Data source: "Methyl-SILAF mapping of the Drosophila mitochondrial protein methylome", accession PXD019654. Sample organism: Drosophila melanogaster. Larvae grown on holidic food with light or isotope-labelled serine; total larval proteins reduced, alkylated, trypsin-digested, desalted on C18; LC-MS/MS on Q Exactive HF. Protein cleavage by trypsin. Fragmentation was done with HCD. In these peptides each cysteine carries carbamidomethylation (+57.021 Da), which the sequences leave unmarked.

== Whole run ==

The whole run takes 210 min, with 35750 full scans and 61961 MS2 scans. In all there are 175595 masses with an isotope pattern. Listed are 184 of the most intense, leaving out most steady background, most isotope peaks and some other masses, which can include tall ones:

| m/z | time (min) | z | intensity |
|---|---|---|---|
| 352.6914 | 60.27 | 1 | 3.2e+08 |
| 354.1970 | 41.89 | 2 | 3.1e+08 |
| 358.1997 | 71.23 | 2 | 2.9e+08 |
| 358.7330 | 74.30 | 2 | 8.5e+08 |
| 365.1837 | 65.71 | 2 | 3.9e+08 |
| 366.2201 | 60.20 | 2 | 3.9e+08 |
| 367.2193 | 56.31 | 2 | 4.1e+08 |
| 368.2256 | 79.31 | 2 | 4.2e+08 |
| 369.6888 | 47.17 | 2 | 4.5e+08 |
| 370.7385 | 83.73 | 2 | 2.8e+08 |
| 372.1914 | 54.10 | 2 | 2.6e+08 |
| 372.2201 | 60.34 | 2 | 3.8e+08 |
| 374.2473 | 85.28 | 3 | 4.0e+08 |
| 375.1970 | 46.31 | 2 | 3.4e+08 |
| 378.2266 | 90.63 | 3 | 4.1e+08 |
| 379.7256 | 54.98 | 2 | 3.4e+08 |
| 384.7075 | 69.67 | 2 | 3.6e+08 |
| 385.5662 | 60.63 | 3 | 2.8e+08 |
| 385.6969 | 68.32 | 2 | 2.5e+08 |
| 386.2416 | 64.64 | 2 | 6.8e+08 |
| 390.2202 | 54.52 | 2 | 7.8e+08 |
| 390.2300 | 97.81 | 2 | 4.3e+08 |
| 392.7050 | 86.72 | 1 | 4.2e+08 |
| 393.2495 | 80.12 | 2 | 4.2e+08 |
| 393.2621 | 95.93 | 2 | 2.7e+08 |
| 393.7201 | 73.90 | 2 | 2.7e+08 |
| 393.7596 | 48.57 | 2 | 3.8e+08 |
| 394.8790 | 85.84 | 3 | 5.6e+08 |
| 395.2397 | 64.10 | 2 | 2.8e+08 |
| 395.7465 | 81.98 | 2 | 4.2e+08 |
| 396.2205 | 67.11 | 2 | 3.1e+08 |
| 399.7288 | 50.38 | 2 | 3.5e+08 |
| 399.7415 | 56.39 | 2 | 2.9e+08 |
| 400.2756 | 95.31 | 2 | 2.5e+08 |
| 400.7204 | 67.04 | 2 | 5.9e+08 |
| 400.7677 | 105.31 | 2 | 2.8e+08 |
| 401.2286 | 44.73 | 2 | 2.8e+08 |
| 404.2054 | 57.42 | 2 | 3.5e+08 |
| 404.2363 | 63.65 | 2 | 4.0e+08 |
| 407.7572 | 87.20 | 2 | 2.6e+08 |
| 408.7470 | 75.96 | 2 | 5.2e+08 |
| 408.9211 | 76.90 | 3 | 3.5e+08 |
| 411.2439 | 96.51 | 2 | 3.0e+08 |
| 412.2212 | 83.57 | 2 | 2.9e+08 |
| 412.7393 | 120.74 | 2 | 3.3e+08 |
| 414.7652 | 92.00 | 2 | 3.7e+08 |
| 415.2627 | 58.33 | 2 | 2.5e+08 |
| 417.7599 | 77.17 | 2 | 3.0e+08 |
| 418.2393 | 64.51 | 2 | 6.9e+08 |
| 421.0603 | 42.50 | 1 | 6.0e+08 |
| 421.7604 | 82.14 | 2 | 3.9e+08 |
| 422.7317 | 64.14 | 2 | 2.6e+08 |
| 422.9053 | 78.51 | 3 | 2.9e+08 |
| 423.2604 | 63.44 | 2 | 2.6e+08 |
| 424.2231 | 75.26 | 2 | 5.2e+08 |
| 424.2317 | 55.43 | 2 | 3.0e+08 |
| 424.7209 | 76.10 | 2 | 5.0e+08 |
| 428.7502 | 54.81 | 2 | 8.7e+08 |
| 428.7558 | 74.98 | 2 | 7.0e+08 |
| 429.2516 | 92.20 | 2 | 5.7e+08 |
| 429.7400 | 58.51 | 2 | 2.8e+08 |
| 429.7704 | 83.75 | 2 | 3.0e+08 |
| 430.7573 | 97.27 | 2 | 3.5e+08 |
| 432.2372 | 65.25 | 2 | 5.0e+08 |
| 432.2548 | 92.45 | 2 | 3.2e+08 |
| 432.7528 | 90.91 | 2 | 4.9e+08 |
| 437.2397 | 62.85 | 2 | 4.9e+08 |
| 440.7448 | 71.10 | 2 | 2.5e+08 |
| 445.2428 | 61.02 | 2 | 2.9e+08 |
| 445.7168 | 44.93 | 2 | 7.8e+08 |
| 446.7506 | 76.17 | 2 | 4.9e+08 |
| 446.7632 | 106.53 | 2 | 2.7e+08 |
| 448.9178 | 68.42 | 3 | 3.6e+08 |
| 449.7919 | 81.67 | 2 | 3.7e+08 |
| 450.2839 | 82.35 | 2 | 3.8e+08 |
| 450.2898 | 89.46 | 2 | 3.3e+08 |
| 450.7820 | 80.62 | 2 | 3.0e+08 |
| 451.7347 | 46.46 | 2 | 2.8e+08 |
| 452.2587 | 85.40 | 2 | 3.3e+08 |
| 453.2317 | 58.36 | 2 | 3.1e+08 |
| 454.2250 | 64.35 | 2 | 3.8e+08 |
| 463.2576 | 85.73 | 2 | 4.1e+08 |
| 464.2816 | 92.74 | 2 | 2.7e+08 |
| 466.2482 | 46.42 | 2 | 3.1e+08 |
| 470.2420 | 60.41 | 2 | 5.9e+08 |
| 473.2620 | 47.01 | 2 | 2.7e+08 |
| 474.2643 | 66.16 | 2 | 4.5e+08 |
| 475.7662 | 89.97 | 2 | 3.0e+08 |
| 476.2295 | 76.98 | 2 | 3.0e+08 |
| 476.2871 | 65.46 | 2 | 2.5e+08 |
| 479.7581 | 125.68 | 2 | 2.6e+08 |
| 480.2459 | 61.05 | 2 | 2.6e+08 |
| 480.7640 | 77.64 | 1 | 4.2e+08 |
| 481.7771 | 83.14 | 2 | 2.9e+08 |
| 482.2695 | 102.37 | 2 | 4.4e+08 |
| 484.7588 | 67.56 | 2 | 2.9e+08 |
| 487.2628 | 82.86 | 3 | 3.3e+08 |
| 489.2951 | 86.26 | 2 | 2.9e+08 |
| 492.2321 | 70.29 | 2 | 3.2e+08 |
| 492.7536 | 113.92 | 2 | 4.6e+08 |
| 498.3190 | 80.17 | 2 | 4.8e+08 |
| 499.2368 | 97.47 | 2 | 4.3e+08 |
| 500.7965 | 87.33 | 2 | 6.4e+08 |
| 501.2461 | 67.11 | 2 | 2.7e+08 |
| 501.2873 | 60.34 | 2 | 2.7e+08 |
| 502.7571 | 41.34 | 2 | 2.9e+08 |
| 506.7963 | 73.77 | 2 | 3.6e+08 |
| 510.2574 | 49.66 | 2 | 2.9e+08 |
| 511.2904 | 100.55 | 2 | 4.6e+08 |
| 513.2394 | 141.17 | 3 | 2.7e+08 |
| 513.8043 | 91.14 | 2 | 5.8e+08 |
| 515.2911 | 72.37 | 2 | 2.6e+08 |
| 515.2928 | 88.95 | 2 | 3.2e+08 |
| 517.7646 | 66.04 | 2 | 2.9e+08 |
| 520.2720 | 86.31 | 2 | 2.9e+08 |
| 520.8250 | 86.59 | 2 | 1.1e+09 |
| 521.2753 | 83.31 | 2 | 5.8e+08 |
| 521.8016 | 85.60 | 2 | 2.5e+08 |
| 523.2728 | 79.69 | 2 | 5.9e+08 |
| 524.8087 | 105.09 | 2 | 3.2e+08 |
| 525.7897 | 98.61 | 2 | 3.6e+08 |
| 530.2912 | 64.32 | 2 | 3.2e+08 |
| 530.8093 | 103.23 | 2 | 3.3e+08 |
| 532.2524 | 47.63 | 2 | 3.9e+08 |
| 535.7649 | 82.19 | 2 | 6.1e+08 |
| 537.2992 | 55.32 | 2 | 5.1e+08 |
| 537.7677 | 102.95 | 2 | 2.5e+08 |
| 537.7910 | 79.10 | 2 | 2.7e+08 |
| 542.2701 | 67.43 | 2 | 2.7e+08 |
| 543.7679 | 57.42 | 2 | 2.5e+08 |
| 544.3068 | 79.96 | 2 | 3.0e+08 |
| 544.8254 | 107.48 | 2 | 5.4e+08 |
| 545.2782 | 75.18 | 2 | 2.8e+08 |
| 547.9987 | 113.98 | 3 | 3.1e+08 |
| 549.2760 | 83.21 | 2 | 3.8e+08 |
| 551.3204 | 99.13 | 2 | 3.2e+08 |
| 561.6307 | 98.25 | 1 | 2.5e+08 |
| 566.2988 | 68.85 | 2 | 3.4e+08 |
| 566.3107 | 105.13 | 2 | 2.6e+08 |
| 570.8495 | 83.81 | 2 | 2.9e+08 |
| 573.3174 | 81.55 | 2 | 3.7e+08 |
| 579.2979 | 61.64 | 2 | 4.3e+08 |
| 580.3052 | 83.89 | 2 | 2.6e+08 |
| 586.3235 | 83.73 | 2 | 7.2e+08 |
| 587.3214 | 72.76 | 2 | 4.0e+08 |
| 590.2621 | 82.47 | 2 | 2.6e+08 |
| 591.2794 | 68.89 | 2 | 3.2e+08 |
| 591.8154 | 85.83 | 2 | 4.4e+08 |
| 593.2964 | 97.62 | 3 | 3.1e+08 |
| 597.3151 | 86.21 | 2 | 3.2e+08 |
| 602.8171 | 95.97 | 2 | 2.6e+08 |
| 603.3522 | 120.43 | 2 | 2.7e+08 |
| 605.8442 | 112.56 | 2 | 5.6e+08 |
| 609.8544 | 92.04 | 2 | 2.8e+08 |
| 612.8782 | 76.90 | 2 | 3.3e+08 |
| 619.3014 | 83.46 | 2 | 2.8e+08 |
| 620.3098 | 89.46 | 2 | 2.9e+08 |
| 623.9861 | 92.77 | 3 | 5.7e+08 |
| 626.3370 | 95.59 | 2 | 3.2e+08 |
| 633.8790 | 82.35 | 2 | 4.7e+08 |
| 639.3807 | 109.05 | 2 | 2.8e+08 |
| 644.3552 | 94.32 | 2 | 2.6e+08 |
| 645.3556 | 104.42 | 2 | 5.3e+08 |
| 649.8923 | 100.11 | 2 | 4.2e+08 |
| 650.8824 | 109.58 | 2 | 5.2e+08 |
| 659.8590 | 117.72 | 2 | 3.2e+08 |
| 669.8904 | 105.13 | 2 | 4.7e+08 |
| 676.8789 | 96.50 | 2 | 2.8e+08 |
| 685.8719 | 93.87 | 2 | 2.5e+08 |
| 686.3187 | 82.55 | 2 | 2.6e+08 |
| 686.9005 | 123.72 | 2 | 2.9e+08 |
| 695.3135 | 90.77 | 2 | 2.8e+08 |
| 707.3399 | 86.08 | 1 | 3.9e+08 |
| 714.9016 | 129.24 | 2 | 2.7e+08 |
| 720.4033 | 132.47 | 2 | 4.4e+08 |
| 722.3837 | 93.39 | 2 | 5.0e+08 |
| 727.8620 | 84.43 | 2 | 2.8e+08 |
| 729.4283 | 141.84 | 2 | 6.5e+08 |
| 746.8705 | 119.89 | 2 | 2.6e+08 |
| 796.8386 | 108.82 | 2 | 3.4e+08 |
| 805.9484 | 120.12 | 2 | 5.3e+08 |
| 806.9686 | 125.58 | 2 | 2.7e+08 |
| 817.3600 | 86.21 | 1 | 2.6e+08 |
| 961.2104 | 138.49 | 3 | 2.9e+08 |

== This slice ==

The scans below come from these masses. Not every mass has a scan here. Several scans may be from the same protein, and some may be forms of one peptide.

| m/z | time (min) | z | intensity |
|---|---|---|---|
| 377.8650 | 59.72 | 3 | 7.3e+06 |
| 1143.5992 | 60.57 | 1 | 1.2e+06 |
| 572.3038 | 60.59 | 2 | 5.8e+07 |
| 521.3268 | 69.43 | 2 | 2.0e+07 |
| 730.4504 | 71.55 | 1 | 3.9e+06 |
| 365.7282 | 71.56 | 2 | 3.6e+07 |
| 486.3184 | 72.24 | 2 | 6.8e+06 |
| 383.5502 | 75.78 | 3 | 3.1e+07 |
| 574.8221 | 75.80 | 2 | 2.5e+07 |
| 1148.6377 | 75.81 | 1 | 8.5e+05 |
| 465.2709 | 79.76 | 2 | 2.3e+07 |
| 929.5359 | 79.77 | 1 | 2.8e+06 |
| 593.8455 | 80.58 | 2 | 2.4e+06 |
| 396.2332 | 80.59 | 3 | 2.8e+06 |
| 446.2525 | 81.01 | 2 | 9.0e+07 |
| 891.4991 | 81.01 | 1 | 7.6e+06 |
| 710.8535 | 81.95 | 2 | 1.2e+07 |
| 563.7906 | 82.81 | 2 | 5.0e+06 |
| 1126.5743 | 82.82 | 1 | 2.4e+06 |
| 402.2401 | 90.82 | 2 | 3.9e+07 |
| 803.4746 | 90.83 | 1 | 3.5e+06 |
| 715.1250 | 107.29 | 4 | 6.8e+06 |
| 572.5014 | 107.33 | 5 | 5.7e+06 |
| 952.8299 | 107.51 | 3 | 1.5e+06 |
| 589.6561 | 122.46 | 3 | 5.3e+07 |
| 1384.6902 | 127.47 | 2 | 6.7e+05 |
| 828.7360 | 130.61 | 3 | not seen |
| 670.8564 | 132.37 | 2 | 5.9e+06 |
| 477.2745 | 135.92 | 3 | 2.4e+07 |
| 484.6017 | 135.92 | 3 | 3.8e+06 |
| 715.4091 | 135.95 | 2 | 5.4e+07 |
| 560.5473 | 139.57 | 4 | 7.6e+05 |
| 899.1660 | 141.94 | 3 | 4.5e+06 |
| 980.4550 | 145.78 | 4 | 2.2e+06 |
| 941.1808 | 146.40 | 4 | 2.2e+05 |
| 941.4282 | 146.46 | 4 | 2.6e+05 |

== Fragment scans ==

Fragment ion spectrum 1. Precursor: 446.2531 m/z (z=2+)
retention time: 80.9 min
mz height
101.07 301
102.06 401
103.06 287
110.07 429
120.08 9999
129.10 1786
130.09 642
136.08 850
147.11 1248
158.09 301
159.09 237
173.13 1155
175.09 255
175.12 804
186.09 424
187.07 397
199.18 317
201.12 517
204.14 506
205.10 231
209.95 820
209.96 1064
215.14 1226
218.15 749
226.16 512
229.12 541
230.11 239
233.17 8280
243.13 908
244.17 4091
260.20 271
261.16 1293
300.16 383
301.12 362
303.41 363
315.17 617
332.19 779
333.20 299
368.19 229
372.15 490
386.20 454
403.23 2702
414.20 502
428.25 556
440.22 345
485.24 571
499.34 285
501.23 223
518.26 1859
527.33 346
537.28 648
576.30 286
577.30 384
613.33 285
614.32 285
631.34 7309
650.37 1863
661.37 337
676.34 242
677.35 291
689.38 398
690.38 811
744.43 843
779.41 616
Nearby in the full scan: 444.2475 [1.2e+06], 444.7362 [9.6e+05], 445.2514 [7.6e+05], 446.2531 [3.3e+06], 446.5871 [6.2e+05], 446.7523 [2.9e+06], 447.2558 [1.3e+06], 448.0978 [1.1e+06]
Sequence: FILDANAK (99%)
Protein: Delta-1-pyrroline-5-carboxylate synthase (P5CS, Q9VNW6)
Peak annotations: 120.08 [imm F]; 129.10 [y1-H2O]; 130.09 [y1-NH3]; 147.11 [y1]; 158.09 [internal-AN-CO]; 186.09 [internal-AN]; 187.07 [internal-DA]; 201.12 [y2-NH3]; 218.15 [y2]; 229.12 [internal-LD]; 233.17 [a2]; 261.16 [b2]; 300.16 [internal-LDA]; 301.12 [internal-DAN]; 315.17 [y3-NH3]; 332.19 [y3]; 372.15 [internal-DANA]; 386.20 [y4-NH3]; 403.23 [y4]; 414.20 [internal-LDAN]; 501.23 [y5-NH3]; 518.26 [y5]; 613.33 [y6-H2O]; 614.32 [y6-NH3]; 631.34 [y6]; 744.43 [y7]

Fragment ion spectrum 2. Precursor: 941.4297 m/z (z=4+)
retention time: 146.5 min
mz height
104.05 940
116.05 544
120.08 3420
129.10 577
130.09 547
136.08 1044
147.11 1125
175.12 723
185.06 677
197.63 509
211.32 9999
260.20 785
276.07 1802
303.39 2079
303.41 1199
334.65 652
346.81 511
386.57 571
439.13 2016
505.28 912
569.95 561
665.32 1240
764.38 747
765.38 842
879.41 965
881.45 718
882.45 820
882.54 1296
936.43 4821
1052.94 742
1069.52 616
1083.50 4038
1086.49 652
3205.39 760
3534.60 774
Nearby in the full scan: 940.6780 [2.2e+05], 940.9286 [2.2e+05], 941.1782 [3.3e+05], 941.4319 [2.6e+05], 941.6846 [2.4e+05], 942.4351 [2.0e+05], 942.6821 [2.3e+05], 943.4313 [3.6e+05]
Sequence: CDYPAACNAMETLLIHEDLMSGAIFGDVCNMLK at M+3 (85%); or anything else (15%)
Protein: Delta-1-pyrroline-5-carboxylate synthase (P5CS, Q9VNW6)
Peak annotations: 104.05 [imm M]; 120.08 [imm F]; 129.10 [y1-H2O]; 130.09 [y1-NH3]; 136.08 [imm Y]; 147.11 [y1]; 260.20 [y2]; 276.07 [b2]; 439.13 [b3]; 505.28 [y4]; 665.32 [y5]; 764.38 [y6]; 765.38 [y6 M+1]; 879.41 [y7]; 936.43 [y8]; 1083.50 [y9]

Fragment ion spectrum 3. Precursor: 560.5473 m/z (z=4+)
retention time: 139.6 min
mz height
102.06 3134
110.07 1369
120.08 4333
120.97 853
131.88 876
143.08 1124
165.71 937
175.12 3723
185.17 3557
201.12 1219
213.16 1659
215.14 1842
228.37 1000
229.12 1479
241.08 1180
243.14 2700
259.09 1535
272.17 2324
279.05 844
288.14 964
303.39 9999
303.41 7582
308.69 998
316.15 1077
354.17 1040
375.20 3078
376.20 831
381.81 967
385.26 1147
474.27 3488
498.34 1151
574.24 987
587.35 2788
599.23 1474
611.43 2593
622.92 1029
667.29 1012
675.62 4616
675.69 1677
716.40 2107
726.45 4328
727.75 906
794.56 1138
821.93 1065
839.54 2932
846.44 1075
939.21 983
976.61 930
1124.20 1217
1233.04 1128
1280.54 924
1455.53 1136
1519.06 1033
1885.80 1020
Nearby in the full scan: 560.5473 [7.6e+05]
Sequence: EEISDLLSMENHIDLIIPR at M+2 (98%)
Protein: Delta-1-pyrroline-5-carboxylate synthase (P5CS, Q9VNW6)
Peak annotations: 102.06 [a1]; 110.07 [imm H]; 175.12 [y1]; 241.08 [b2-H2O]; 259.09 [b2]; 272.17 [y2]; 316.15 [internal-ISD]; 354.17 [b3-H2O]; 385.26 [y3]; 498.34 [y4]; 574.24 [b5]; 611.43 [y5]; 726.45 [y6]; 839.54 [y7]; 976.61 [y8]

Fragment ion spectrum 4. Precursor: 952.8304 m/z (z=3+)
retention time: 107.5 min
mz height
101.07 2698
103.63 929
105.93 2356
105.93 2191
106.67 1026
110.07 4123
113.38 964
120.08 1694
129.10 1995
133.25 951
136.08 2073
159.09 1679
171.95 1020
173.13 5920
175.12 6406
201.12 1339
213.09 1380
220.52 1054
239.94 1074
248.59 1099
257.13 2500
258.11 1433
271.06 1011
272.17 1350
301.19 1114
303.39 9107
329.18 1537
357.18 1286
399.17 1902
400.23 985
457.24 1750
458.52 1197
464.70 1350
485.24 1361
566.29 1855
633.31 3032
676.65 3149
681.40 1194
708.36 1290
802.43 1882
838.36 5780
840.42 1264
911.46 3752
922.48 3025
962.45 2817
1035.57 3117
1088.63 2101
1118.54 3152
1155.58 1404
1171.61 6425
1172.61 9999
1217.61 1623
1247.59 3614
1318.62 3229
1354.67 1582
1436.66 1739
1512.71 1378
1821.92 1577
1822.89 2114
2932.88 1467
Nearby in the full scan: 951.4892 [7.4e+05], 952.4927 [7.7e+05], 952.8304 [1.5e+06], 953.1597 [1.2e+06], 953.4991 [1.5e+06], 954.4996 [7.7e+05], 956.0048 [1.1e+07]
Sequence: SIQQQSLHIPVLGHAEGVCHVYIDR (99%)
Protein: Delta-1-pyrroline-5-carboxylate synthase (P5CS, Q9VNW6)
Peak annotations: 101.07 [imm Q]; 110.07 [imm H]; 136.08 [imm Y]; 173.13 [a2]; 175.12 [y1]; 201.12 [b2]; 258.11 [internal-AEG]; 301.19 [a3]; 329.18 [b3]; 357.18 [internal-AEGV]; 457.24 [b4]; 566.29 [y4]; 802.43 [y6]; 911.46 [y16 2+]; 922.48 [b8]; 962.45 [y7]; 1035.57 [b9]; 1118.54 [y9]; 1247.59 [y10]; 1318.62 [y11]; 1512.71 [y13]; 1821.92 [y16]

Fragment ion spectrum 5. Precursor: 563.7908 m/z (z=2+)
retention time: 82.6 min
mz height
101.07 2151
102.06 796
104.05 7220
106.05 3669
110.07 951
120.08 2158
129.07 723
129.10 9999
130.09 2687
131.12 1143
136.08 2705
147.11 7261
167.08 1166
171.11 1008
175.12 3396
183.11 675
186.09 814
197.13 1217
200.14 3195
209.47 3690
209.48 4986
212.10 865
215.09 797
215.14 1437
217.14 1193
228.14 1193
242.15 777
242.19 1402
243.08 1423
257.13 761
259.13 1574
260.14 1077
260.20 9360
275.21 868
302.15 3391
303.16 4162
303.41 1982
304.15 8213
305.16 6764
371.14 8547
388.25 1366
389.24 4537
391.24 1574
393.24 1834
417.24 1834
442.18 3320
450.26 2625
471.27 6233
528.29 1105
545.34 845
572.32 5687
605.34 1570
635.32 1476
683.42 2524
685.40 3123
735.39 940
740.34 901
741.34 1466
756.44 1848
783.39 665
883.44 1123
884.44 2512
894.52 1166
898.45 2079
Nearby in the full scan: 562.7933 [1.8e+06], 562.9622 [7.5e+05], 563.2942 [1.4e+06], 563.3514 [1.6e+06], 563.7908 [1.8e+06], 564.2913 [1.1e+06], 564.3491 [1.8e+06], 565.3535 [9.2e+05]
Sequence: (pyro)-QMQALTPAQR (99%)
Protein: Delta-1-pyrroline-5-carboxylate synthase (P5CS, Q9VNW6)
Peak annotations: 101.07 [imm Q]; 104.05 [imm M]; 175.12 [y1]; 215.09 [a2]; 243.08 [b2]; 371.14 [b3]; 442.18 [b4]; 471.27 [y4]; 572.32 [y5]; 685.40 [y6]; 756.44 [y7]

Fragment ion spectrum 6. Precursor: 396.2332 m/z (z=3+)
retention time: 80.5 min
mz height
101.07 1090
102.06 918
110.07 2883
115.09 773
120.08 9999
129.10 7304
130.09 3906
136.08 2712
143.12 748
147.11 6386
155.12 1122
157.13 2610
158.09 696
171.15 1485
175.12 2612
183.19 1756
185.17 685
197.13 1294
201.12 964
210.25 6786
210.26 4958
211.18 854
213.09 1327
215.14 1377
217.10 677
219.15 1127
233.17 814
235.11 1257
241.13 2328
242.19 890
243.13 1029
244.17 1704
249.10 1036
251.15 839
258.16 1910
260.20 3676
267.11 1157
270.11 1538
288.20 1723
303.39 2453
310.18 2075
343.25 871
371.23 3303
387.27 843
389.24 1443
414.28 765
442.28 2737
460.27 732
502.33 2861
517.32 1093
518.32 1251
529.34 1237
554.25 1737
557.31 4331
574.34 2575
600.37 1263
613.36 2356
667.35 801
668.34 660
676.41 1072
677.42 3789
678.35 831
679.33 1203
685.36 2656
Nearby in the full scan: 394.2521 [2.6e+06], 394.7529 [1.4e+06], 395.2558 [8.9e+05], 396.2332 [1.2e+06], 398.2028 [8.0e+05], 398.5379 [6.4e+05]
Sequence: TRLADQLELK (99%)
Protein: Delta-1-pyrroline-5-carboxylate synthase (P5CS, Q9VNW6)
Peak annotations: 101.07 [imm Q]; 102.06 [imm E]; 129.10 [y1-H2O]; 130.09 [y1-NH3]; 147.11 [y1]; 241.13 [b2-NH3]; 242.19 [y2-H2O]; 258.16 [b2]; 260.20 [y2]; 343.25 [a3]; 371.23 [y3-H2O]; 389.24 [y3]; 414.28 [a4]; 442.28 [b4]; 502.33 [y4]; 557.31 [b5]; 613.36 [y5-NH3]; 667.35 [b6-H2O]; 668.34 [b6-NH3]; 685.36 [b6]

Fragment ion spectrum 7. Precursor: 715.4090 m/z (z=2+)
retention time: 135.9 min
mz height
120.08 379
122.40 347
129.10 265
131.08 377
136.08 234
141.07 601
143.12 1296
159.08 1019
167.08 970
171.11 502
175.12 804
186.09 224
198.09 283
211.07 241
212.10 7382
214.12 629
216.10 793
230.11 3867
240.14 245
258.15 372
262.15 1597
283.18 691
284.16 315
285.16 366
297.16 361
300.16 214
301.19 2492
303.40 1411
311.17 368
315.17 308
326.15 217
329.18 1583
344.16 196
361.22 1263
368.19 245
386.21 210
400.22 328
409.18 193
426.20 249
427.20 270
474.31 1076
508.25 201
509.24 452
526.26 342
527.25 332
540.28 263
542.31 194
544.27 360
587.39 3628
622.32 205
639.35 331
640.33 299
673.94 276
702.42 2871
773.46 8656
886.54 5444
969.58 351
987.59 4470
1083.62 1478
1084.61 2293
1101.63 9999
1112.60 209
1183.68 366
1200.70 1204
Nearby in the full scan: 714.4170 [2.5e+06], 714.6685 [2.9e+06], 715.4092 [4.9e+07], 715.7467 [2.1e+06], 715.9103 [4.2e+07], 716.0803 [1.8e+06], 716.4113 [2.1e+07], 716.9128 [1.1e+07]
Sequence: ASAVNTLADLLVSR (99%)
Protein: Delta-1-pyrroline-5-carboxylate synthase (P5CS, Q9VNW6)
Peak annotations: 131.08 [a2]; 141.07 [b2-H2O]; 143.12 [internal-AV-CO]; 159.08 [b2]; 171.11 [internal-AV]; 175.12 [y1]; 198.09 [internal-NT-H2O]; 212.10 [b3-H2O]; 214.12 [internal-VN]; 216.10 [internal-NT]; 230.11 [b3]; 240.14 [internal-SAV-H2O]; 258.15 [internal-SAV]; 262.15 [y2]; 285.16 [internal-AVN]; 297.16 [internal-VNT-H2O]; 300.16 [internal-LAD]; 301.19 [a4]; 311.17 [b4-H2O]; 315.17 [internal-VNT]; 329.18 [b4]; 361.22 [y3]; 386.21 [internal-AVNT]; 400.22 [internal-NTLA]; 426.20 [b5-NH3]; 474.31 [y4]; 526.26 [b6-H2O]; 527.25 [b6-NH3]; 542.31 [y10-H2O 2+]; 544.27 [b6]; 587.39 [y5]; 639.35 [b7-H2O]; 640.33 [b7-NH3]; 702.42 [y6]; 773.46 [y7]; 886.54 [y8]; 969.58 [y9-H2O]; 987.59 [y9]; 1083.62 [y10-H2O]; 1084.61 [y10-NH3]; 1101.63 [y10]; 1183.68 [y11-NH3]; 1200.70 [y11]

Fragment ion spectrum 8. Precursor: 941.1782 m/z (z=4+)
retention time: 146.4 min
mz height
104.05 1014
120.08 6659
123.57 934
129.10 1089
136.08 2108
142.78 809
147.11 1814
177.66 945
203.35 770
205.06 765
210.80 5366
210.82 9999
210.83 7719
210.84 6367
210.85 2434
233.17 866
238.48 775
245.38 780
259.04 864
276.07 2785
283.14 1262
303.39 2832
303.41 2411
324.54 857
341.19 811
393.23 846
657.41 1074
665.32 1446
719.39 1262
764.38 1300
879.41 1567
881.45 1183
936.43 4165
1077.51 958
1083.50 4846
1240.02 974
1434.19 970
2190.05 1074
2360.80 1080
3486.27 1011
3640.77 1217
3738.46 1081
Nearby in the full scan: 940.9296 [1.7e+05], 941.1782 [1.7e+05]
Sequence: CDYPAACNAMETLLIHEDLMSGAIFGDVCNMLK at M+2 (55%); or anything else (45%)
Protein: Delta-1-pyrroline-5-carboxylate synthase (P5CS, Q9VNW6), if the peptide is right
Peak annotations: 104.05 [imm M]; 120.08 [imm F]; 129.10 [y1-H2O]; 136.08 [imm Y]; 147.11 [y1]; 276.07 [b2]; 665.32 [y5]; 764.38 [y6]; 879.41 [y7]; 936.43 [y8]; 1083.50 [y9]

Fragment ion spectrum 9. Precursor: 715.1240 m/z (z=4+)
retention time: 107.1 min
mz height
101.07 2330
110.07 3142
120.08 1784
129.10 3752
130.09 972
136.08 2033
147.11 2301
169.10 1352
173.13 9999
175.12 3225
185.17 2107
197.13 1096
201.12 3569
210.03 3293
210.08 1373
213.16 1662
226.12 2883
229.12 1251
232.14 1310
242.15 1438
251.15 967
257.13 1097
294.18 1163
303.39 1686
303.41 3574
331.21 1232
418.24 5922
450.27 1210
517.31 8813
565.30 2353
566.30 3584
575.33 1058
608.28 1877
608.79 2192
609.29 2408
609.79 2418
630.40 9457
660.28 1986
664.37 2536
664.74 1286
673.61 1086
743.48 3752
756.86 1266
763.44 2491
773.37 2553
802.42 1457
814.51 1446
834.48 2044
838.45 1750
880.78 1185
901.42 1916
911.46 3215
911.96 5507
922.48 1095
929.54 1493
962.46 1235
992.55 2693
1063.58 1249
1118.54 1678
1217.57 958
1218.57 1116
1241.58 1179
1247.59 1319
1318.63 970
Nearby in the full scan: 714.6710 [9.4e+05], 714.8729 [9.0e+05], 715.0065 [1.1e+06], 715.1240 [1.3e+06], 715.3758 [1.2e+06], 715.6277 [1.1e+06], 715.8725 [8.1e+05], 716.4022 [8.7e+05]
Sequence: SIQQQSLHIPVLGHAEGVCHVYIDR at M+1 (90%)
Protein: Delta-1-pyrroline-5-carboxylate synthase (P5CS, Q9VNW6)
Peak annotations: 101.07 [imm Q]; 110.07 [imm H]; 136.08 [imm Y]; 173.13 [a2]; 175.12 [y1]; 201.12 [b2]; 566.30 [y4]; 575.33 [internal-PVLGHA]; 664.37 [b12-NH3 2+]; 756.86 [y13 2+]; 802.42 [y6]; 911.46 [y16 2+]; 911.96 [y16 2+ M+1]; 922.48 [b8]; 962.46 [y7]; 1118.54 [y9]; 1247.59 [y10]; 1318.63 [y11]

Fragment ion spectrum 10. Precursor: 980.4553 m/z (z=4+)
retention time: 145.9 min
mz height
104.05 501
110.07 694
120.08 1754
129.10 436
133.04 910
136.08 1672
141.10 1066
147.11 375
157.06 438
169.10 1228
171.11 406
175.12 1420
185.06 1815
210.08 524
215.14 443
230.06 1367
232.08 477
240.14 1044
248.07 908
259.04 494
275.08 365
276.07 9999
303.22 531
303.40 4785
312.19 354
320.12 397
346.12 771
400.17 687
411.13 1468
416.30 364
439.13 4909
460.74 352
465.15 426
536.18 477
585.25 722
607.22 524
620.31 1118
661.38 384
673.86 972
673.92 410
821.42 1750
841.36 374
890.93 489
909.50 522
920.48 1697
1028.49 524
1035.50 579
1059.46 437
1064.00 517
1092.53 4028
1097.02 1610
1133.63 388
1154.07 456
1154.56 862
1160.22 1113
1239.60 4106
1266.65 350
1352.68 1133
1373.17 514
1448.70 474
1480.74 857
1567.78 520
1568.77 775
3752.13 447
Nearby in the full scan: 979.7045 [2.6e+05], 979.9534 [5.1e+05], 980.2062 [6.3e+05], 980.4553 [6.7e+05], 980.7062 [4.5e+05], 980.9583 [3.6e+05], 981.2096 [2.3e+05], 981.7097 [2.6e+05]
Sequence: CDYPAACNAMETLLIHEDLMSGAIFGDVCNMLKR at M+3 (95%)
Protein: Delta-1-pyrroline-5-carboxylate synthase (P5CS, Q9VNW6)
Peak annotations: 104.05 [imm M]; 110.07 [imm H]; 120.08 [imm F]; 133.04 [a1]; 136.08 [imm Y]; 141.10 [internal-PA-CO]; 169.10 [internal-PA]; 175.12 [y1]; 215.14 [internal-TL]; 232.08 [internal-AC]; 240.14 [internal-PAA]; 248.07 [a2]; 275.08 [internal-CN]; 276.07 [b2]; 303.22 [y2]; 320.12 [internal-FGD]; 346.12 [internal-ACN]; 400.17 [internal-PAAC]; 411.13 [a3]; 416.30 [y3]; 439.13 [b3]; 460.74 [y7 2+]; 536.18 [b4]; 585.25 [internal-PAACNA]; 607.22 [b5]; 620.31 [y10 2+]; 661.38 [y5]; 821.42 [y6]; 920.48 [y7]; 1028.49 [y18 2+]; 1035.50 [y8]; 1092.53 [y9]; 1097.02 [y19 2+]; 1239.60 [y10]; 1266.65 [y22 2+]; 1352.68 [y11]; 1480.74 [y13]; 1567.78 [y14]

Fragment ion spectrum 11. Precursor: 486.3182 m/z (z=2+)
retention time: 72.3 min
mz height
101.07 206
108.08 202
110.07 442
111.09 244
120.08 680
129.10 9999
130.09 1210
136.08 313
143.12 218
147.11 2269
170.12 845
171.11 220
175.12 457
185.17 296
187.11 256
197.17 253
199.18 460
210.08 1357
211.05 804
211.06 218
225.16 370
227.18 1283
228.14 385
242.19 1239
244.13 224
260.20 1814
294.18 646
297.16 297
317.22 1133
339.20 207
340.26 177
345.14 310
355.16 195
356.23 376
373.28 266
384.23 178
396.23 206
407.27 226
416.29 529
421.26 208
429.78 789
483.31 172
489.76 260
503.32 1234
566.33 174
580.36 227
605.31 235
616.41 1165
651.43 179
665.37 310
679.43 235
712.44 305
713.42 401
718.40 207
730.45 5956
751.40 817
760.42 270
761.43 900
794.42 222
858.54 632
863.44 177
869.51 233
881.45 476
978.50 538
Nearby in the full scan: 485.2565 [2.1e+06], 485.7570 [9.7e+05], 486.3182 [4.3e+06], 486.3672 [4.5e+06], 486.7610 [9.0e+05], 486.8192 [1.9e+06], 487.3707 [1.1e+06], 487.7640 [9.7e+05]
Sequence: LKNLSVGLK (99%)
Protein: Delta-1-pyrroline-5-carboxylate synthase (P5CS, Q9VNW6)
Peak annotations: 129.10 [y1-H2O]; 130.09 [y1-NH3]; 143.12 [internal-GL-CO]; 147.11 [y1]; 171.11 [internal-GL]; 187.11 [internal-SV]; 225.16 [b2-NH3]; 228.14 [internal-NL]; 242.19 [b2]; 244.13 [internal-SVG]; 260.20 [y2]; 317.22 [y3]; 339.20 [b3-NH3]; 356.23 [b3]; 416.29 [y4]; 421.26 [y8-NH3 2+]; 429.78 [y8 2+]; 503.32 [y5]; 616.41 [y6]; 712.44 [b7]; 713.42 [y7-NH3]; 730.45 [y7]; 858.54 [y8]

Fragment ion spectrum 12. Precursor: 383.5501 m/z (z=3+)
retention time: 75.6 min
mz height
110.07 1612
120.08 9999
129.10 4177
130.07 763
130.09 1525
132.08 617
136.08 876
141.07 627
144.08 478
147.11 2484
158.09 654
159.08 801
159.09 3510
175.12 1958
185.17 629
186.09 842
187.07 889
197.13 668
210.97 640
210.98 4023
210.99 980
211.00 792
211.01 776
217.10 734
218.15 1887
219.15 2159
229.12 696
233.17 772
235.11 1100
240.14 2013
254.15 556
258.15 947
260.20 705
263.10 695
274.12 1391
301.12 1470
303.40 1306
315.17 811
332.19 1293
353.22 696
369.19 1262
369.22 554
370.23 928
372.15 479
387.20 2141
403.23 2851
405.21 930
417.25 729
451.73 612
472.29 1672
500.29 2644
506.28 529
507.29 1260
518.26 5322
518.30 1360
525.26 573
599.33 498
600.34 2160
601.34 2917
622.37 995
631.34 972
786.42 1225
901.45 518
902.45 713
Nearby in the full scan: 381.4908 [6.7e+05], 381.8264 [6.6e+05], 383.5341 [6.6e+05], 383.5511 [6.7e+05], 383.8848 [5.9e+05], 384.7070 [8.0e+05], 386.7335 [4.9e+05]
Relative to scan 1, this peptide measures about 257.14 Da heavier. Recurring here: that scan's y1, y2, y3, y4, y5 and y6. Moved by the same mass: that scan's b2 to 518.30 (b4 here).
Sequence: EKFILDANAK (99%)
Protein: Delta-1-pyrroline-5-carboxylate synthase (P5CS, Q9VNW6)
Peak annotations: 120.08 [imm F]; 129.10 [y1-H2O]; 130.09 [y1-NH3]; 147.11 [y1]; 218.15 [y2]; 240.14 [b2-H2O]; 258.15 [b2]; 301.12 [internal-DAN]; 315.17 [y3-NH3]; 332.19 [y3]; 372.15 [internal-DANA]; 387.20 [b3-H2O]; 403.23 [y4]; 405.21 [b3]; 500.29 [b4-H2O]; 518.26 [y5]; 518.30 [b4]; 631.34 [y6]

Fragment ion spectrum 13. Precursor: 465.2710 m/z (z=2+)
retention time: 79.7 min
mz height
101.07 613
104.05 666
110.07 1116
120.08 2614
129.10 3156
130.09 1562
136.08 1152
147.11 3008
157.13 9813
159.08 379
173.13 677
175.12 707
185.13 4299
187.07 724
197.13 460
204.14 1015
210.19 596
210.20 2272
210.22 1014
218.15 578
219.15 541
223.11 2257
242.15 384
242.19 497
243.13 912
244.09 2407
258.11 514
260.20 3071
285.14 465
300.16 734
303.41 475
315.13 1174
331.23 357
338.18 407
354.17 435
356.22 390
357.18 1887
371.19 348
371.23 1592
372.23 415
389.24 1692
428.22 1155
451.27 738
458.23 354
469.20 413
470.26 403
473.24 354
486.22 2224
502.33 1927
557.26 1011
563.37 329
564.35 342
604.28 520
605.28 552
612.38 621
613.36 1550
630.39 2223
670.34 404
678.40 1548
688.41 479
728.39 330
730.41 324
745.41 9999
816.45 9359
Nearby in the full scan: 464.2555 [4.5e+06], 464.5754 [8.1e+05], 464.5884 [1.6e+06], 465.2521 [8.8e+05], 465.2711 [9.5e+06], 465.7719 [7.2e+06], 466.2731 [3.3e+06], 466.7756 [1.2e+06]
Relative to scan 6, this peptide measures about 257.15 Da lighter. Recurring here: scan 6's y1, y2, y3 and y4. Shifted by that mass: that scan's b4 to 185.13 (b2 here), b5 to 300.16 (b3 here), b6 to 428.22 (b4 here).
Sequence: LADQLELK (99%)
Protein: Delta-1-pyrroline-5-carboxylate synthase (P5CS, Q9VNW6)
Peak annotations: 101.07 [imm Q]; 129.10 [y1-H2O]; 130.09 [y1-NH3]; 147.11 [y1]; 157.13 [a2]; 159.08 [internal-AD-CO]; 185.13 [b2]; 187.07 [internal-AD]; 242.15 [internal-QL]; 242.19 [y2-H2O]; 243.13 [internal-LE]; 244.09 [internal-DQ]; 260.20 [y2]; 300.16 [b3]; 315.13 [internal-ADQ]; 356.22 [internal-LEL]; 357.18 [internal-DQL]; 371.19 [internal-QLE]; 371.23 [y3-H2O]; 389.24 [y3]; 428.22 [b4]; 486.22 [internal-DQLE]; 502.33 [y4]; 612.38 [y5-H2O]; 613.36 [y5-NH3]; 630.39 [y5]; 670.34 [b6]; 728.39 [y6-NH3]; 745.41 [y6]; 816.45 [y7]

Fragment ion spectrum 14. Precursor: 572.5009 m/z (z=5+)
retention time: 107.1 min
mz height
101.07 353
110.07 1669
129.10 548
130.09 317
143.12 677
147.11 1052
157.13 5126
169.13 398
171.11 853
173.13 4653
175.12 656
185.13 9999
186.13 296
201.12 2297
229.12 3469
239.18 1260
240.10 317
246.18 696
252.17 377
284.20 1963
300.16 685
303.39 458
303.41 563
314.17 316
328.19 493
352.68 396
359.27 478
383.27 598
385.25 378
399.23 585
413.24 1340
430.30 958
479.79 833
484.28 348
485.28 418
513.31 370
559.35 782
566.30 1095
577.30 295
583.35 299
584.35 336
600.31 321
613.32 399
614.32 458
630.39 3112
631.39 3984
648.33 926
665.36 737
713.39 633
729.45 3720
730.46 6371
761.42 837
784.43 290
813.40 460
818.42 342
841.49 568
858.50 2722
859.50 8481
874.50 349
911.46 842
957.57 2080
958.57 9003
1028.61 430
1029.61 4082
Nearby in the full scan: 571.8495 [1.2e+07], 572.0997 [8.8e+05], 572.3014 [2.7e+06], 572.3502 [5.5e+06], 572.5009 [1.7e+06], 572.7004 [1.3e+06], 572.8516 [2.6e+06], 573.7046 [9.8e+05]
Sequence: SIQQQSLHIPVLGHAEGVCHVYIDR at M+2 (80%); or anything else (20%)
Protein: Delta-1-pyrroline-5-carboxylate synthase (P5CS, Q9VNW6), if the peptide is right
Peak annotations: 101.07 [imm Q]; 110.07 [imm H]; 173.13 [a2]; 175.12 [y1]; 201.12 [b2]; 566.30 [y4]; 648.33 [y5-NH3]; 665.36 [y5]; 761.42 [b14-NH3 2+]; 813.40 [y14 2+]; 911.46 [y16 2+]

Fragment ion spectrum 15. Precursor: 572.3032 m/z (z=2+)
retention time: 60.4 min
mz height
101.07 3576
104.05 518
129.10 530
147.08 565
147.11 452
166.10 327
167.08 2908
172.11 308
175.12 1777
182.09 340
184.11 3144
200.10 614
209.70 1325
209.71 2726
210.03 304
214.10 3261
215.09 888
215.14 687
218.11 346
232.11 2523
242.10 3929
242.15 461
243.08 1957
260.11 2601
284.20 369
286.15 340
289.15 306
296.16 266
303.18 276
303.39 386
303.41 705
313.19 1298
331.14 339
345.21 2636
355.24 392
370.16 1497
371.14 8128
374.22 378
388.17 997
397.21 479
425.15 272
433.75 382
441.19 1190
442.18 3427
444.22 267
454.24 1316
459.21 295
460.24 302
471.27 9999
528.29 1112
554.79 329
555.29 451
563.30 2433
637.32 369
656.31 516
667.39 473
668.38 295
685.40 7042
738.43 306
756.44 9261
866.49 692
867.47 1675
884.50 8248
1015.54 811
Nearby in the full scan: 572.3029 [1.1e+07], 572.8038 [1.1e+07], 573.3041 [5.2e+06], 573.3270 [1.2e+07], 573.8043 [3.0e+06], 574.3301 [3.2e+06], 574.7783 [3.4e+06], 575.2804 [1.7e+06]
Compared with scan 5, this peptide measures about 17.02 Da heavier. The peaks in common include scan 5's y1, y4, y6 and y7. Moved by the same mass: that scan's b2 to 260.11, b3 to 388.17, b4 to 459.21.
Sequence: QMQALTPAQR (99%)
Protein: Delta-1-pyrroline-5-carboxylate synthase (P5CS, Q9VNW6)
Peak annotations: 101.07 [a1]; 104.05 [imm M]; 172.11 [internal-QA-CO]; 175.12 [y1]; 200.10 [internal-QA]; 215.14 [internal-LT]; 232.11 [a2]; 242.10 [b2-H2O]; 243.08 [b2-NH3]; 260.11 [b2]; 286.15 [y2-NH3]; 303.18 [y2]; 313.19 [internal-QAL]; 331.14 [internal-MQA]; 370.16 [b3-H2O]; 371.14 [b3-NH3]; 374.22 [y3]; 388.17 [b3]; 433.75 [y8-H2O 2+]; 441.19 [b4-H2O]; 442.18 [b4-NH3]; 454.24 [y4-NH3]; 459.21 [b4]; 471.27 [y4]; 555.29 [y5-NH3]; 563.30 [prec-H2O 2+]; 656.31 [b6-NH3]; 667.39 [y6-H2O]; 685.40 [y6]; 738.43 [y7-H2O]; 756.44 [y7]; 866.49 [y8-H2O]; 867.47 [y8-NH3]; 884.50 [y8]; 1015.54 [y9]

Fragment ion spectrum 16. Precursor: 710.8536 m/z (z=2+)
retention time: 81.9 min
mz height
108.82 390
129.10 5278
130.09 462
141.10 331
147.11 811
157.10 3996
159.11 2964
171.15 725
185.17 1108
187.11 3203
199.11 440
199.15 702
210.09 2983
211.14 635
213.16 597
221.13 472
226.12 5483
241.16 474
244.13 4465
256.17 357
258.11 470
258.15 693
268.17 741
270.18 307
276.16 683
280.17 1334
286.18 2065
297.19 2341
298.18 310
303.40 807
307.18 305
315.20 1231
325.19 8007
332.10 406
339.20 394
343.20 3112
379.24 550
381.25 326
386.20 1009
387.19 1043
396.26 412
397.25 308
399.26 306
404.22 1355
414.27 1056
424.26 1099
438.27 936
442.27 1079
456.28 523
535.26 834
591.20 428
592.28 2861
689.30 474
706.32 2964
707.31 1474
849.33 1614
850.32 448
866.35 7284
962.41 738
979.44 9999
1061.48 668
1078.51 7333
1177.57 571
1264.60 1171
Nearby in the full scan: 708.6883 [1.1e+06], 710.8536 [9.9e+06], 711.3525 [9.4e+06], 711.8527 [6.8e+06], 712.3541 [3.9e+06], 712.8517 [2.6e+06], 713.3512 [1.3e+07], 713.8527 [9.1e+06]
Sequence: GVSVVICNGMQEK (99%)
Protein: Delta-1-pyrroline-5-carboxylate synthase (P5CS, Q9VNW6)
Peak annotations: 129.10 [a2]; 130.09 [y1-NH3]; 147.11 [y1]; 157.10 [b2]; 159.11 [internal-VS-CO]; 171.15 [internal-VV-CO]; 185.17 [internal-VI-CO]; 187.11 [internal-VS]; 199.15 [internal-VV]; 213.16 [internal-VI]; 226.12 [b3-H2O]; 244.13 [b3]; 258.11 [internal-QE]; 258.15 [y2-H2O]; 268.17 [internal-VSV-H2O]; 276.16 [y2]; 286.18 [internal-VSV]; 315.20 [a4]; 325.19 [b4-H2O]; 332.10 [internal-CNG]; 343.20 [b4]; 386.20 [y3-H2O]; 387.19 [y3-NH3]; 399.26 [internal-SVVI]; 404.22 [y3]; 414.27 [a5]; 424.26 [b5-H2O]; 442.27 [b5]; 535.26 [y4]; 592.28 [y5]; 689.30 [y6-NH3]; 706.32 [y6]; 849.33 [y7-NH3]; 866.35 [y7]; 962.41 [y8-NH3]; 979.44 [y8]; 1061.48 [y9-NH3]; 1078.51 [y9]; 1177.57 [y10]; 1264.60 [y11]

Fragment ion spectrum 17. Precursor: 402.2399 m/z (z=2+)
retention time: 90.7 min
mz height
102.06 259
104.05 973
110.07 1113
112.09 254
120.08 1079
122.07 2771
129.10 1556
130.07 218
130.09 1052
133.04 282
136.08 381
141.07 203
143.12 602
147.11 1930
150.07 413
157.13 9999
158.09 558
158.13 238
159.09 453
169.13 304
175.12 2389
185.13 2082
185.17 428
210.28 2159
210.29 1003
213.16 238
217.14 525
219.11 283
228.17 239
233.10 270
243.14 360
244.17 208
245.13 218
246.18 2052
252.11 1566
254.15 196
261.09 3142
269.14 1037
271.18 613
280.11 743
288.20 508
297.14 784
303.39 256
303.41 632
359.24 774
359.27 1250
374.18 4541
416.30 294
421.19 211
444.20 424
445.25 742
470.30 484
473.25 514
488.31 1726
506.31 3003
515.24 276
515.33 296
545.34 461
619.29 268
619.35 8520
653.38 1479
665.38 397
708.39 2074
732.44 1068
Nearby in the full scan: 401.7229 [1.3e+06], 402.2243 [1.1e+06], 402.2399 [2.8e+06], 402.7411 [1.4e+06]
Sequence: ALMELVK (99%)
Protein: Delta-1-pyrroline-5-carboxylate synthase (P5CS, Q9VNW6)
Peak annotations: 102.06 [imm E]; 104.05 [imm M]; 129.10 [y1-H2O]; 130.09 [y1-NH3]; 147.11 [y1]; 157.13 [a2]; 185.13 [b2]; 185.17 [internal-LV-CO]; 213.16 [internal-LV]; 217.14 [internal-LM-CO]; 228.17 [y2-H2O]; 233.10 [internal-ME-CO]; 243.14 [internal-EL]; 245.13 [internal-LM]; 246.18 [y2]; 261.09 [internal-ME]; 359.27 [y3]; 374.18 [internal-LME]; 470.30 [y4-H2O]; 473.25 [internal-MELV]; 488.31 [y4]; 619.35 [y5]; 732.44 [y6]

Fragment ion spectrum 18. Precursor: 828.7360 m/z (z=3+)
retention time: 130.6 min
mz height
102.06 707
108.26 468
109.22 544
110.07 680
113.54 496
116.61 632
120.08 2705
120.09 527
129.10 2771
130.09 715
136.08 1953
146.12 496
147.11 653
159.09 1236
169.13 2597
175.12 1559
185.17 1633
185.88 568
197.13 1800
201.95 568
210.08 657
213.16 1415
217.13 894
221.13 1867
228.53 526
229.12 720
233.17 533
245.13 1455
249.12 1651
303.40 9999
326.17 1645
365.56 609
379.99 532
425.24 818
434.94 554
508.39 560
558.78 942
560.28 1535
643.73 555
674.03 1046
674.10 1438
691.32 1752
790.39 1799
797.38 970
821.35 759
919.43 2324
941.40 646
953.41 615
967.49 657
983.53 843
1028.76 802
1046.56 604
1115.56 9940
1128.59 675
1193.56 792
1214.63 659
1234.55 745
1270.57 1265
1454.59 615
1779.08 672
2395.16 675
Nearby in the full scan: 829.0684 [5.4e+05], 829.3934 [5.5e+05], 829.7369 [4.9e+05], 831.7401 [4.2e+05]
Sequence: TFFTEATESANAVPVEVMAENAR (90%)
Protein: Delta-1-pyrroline-5-carboxylate synthase (P5CS, Q9VNW6)
Peak annotations: 102.06 [imm E]; 120.08 [imm F]; 175.12 [y1]; 221.13 [a2]; 249.12 [b2]; 326.17 [internal-PVE]; 425.24 [internal-VPVE]; 560.28 [y5]; 691.32 [y6]; 790.39 [y7]; 919.43 [y8]; 1115.56 [y10]; 1214.63 [y11]; 1270.57 [b12]

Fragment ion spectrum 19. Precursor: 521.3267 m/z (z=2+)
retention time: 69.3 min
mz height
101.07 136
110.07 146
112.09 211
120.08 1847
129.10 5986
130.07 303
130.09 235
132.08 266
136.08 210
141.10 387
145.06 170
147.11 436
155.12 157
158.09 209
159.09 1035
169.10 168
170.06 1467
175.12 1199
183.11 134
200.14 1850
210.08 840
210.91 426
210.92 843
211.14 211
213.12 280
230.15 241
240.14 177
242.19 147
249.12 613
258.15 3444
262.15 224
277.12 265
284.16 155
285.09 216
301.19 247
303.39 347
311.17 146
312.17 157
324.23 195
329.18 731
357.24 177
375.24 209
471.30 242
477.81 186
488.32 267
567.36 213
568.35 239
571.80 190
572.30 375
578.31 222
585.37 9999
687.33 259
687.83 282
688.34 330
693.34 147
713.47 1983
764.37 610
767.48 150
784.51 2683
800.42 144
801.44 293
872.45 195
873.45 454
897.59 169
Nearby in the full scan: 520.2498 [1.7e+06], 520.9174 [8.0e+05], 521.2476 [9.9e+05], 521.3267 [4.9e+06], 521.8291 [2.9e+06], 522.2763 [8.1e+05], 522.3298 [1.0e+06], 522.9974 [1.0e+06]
Sequence: SGLAKPLLSR (99%)
Protein: Delta-1-pyrroline-5-carboxylate synthase (P5CS, Q9VNW6)
Peak annotations: 112.09 [imm R-NH3]; 145.06 [b2]; 158.09 [y1-NH3]; 175.12 [y1]; 200.14 [internal-AK]; 211.14 [internal-PL]; 230.15 [a3]; 240.14 [b3-H2O]; 258.15 [b3]; 262.15 [y2]; 301.19 [a4]; 311.17 [b4-H2O]; 324.23 [internal-PLL]; 329.18 [b4]; 357.24 [y6 2+]; 375.24 [y3]; 477.81 [y9 2+]; 488.32 [y4]; 567.36 [y5-H2O]; 568.35 [y5-NH3]; 585.37 [y5]; 713.47 [y6]; 767.48 [y7-NH3]; 784.51 [y7]; 897.59 [y8]

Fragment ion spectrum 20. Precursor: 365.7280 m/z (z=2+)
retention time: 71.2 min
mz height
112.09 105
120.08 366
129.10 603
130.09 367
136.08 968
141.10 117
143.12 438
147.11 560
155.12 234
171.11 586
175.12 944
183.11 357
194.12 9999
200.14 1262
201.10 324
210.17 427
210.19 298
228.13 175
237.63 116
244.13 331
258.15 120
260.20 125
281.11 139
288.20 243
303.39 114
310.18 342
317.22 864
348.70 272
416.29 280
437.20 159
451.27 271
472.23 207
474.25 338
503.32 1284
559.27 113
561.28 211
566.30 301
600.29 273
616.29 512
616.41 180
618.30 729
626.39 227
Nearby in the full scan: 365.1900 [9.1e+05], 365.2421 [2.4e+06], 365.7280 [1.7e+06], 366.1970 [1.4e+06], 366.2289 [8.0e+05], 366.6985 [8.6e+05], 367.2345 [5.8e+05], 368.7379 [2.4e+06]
Against scan 11, this peptide measures about 241.18 Da lighter. The peaks in common include scan 11's y1, y2, y3, y4, y5 and y6.
Sequence: NLSVGLK (99%)
Protein: Delta-1-pyrroline-5-carboxylate synthase (P5CS, Q9VNW6)
Peak annotations: 129.10 [y1-H2O]; 130.09 [y1-NH3]; 147.11 [y1]; 200.14 [a2]; 228.13 [b2]; 260.20 [y2]; 317.22 [y3]; 416.29 [y4]; 503.32 [y5]; 616.41 [y6]

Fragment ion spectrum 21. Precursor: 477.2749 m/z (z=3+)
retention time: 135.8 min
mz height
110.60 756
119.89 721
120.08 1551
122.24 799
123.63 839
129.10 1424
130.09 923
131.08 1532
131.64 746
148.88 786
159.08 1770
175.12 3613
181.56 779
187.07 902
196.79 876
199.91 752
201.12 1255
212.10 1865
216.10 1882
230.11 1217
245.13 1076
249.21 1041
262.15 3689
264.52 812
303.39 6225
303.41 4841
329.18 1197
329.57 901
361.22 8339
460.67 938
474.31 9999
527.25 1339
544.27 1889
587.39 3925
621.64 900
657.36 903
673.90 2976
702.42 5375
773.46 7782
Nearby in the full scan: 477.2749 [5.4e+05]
Same neutral mass as scan 7, in a different charge state and at about the same time. The peaks in common include that scan's b6, y1, y2, y3, y4, y5, y6 and y7.
Sequence: ASAVNTLADLLVSR (99%)
Protein: Delta-1-pyrroline-5-carboxylate synthase (P5CS, Q9VNW6)
Peak annotations: 131.08 [a2]; 159.08 [b2]; 175.12 [y1]; 187.07 [internal-AD]; 212.10 [b3-H2O]; 216.10 [internal-NT]; 230.11 [b3]; 245.13 [y2-NH3]; 262.15 [y2]; 329.18 [b4]; 361.22 [y3]; 474.31 [y4]; 527.25 [b6-NH3]; 544.27 [b6]; 587.39 [y5]; 657.36 [b7]; 702.42 [y6]; 773.46 [y7]

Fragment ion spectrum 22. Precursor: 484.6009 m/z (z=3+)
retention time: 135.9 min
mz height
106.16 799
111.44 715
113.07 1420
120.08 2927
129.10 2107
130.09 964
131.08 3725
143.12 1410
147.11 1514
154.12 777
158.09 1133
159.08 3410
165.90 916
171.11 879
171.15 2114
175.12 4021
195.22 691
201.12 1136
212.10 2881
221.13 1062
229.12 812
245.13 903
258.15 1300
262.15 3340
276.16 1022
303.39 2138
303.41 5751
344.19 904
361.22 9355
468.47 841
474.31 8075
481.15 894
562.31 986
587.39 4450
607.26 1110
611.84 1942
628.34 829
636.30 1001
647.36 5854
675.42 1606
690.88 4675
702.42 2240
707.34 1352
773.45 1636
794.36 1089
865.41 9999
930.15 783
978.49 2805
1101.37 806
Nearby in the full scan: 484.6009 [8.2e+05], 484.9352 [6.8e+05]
Sequence: unidentified

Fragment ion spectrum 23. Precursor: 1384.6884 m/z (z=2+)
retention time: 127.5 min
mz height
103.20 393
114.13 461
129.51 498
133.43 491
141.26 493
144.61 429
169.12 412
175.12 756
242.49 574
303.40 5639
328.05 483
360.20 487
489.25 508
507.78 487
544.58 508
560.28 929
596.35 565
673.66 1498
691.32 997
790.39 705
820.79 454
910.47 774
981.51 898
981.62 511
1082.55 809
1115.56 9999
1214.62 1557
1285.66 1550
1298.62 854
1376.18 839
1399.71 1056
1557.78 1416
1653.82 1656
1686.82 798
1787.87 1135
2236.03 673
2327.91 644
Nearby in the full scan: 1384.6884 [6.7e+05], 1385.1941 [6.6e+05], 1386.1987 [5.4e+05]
Relative to scan 18, the neutral mass is about 284.18 Da heavier. Recurring here: that scan's y1, y5, y6, y7, y10 and y11.
Sequence: KVGTFFTEATESANAVPVEVMAENAR (99%)
Protein: Delta-1-pyrroline-5-carboxylate synthase (P5CS, Q9VNW6)
Peak annotations: 175.12 [y1]; 360.20 [y3]; 489.25 [y4]; 560.28 [y5]; 691.32 [y6]; 790.39 [y7]; 910.47 [b8]; 981.51 [b9]; 1082.55 [b10]; 1115.56 [y10]; 1214.62 [y11]; 1285.66 [y12]; 1298.62 [b12]; 1376.18 [prec-NH3 2+]; 1399.71 [y13]; 1557.78 [y15]; 1653.82 [b16]; 1686.82 [y16]; 1787.87 [y17]; 2236.03 [y21]

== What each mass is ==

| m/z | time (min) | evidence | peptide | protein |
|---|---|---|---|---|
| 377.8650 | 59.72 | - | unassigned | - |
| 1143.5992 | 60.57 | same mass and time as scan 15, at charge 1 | QMQALTPAQR | P5CS |
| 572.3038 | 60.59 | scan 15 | QMQALTPAQR | P5CS |
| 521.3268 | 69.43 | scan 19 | SGLAKPLLSR | P5CS |
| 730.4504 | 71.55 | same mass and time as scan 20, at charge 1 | NLSVGLK | P5CS |
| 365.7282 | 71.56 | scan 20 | NLSVGLK | P5CS |
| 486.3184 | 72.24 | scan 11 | LKNLSVGLK | P5CS |
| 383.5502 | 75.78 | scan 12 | EKFILDANAK | P5CS |
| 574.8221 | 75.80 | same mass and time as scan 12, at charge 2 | EKFILDANAK | P5CS |
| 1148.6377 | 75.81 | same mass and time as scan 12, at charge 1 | EKFILDANAK | P5CS |
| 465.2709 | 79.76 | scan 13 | LADQLELK | P5CS |
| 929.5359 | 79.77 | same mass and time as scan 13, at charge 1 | LADQLELK | P5CS |
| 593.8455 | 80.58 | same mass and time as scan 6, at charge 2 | TRLADQLELK | P5CS |
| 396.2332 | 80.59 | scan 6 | TRLADQLELK | P5CS |
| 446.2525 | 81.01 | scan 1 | FILDANAK | P5CS |
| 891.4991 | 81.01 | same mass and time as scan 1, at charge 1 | FILDANAK | P5CS |
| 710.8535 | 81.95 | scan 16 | GVSVVICNGMQEK | P5CS |
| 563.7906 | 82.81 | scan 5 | (pyro)-QMQALTPAQR | P5CS |
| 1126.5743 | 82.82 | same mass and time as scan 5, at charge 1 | (pyro)-QMQALTPAQR | P5CS |
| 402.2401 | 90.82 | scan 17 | ALMELVK | P5CS |
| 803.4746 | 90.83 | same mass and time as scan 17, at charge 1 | ALMELVK | P5CS |
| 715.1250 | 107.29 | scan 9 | SIQQQSLHIPVLGHAEGVCHVYIDR at M+1 | P5CS |
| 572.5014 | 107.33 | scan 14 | SIQQQSLHIPVLGHAEGVCHVYIDR at M+2 (uncertain) | P5CS, if the peptide is right |
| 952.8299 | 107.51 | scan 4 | SIQQQSLHIPVLGHAEGVCHVYIDR | P5CS |
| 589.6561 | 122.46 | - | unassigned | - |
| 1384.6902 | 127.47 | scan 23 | KVGTFFTEATESANAVPVEVMAENAR | P5CS |
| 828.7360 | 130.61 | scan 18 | TFFTEATESANAVPVEVMAENAR | P5CS |
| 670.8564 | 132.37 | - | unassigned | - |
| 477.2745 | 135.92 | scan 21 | ASAVNTLADLLVSR | P5CS |
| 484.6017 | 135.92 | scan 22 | unassigned | - |
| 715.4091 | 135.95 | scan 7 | ASAVNTLADLLVSR | P5CS |
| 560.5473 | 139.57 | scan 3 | EEISDLLSMENHIDLIIPR at M+2 | P5CS |
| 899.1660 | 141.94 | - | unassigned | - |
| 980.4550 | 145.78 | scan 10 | CDYPAACNAMETLLIHEDLMSGAIFGDVCNMLKR at M+3 | P5CS |
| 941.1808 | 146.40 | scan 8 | CDYPAACNAMETLLIHEDLMSGAIFGDVCNMLK at M+2 (uncertain) | P5CS, if the peptide is right |
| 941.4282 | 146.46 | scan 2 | CDYPAACNAMETLLIHEDLMSGAIFGDVCNMLK at M+3 | P5CS |

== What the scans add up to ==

- Scans 1, 2, 3, 4, 5, 6, 7, 9, 10, 11, 12, 13, 15, 16, 17, 18, 19, 20, 21 and 23: 17 peptides of Delta-1-pyrroline-5-carboxylate synthase (P5CS, Q9VNW6). These scans cover residues 309-321, 331-356, 361-394, 402-411, 419-427, 444-453, 501-507, 526-544, 552-576 and 592-625 of its 776 residues. Scans 8 and 14 may belong here too.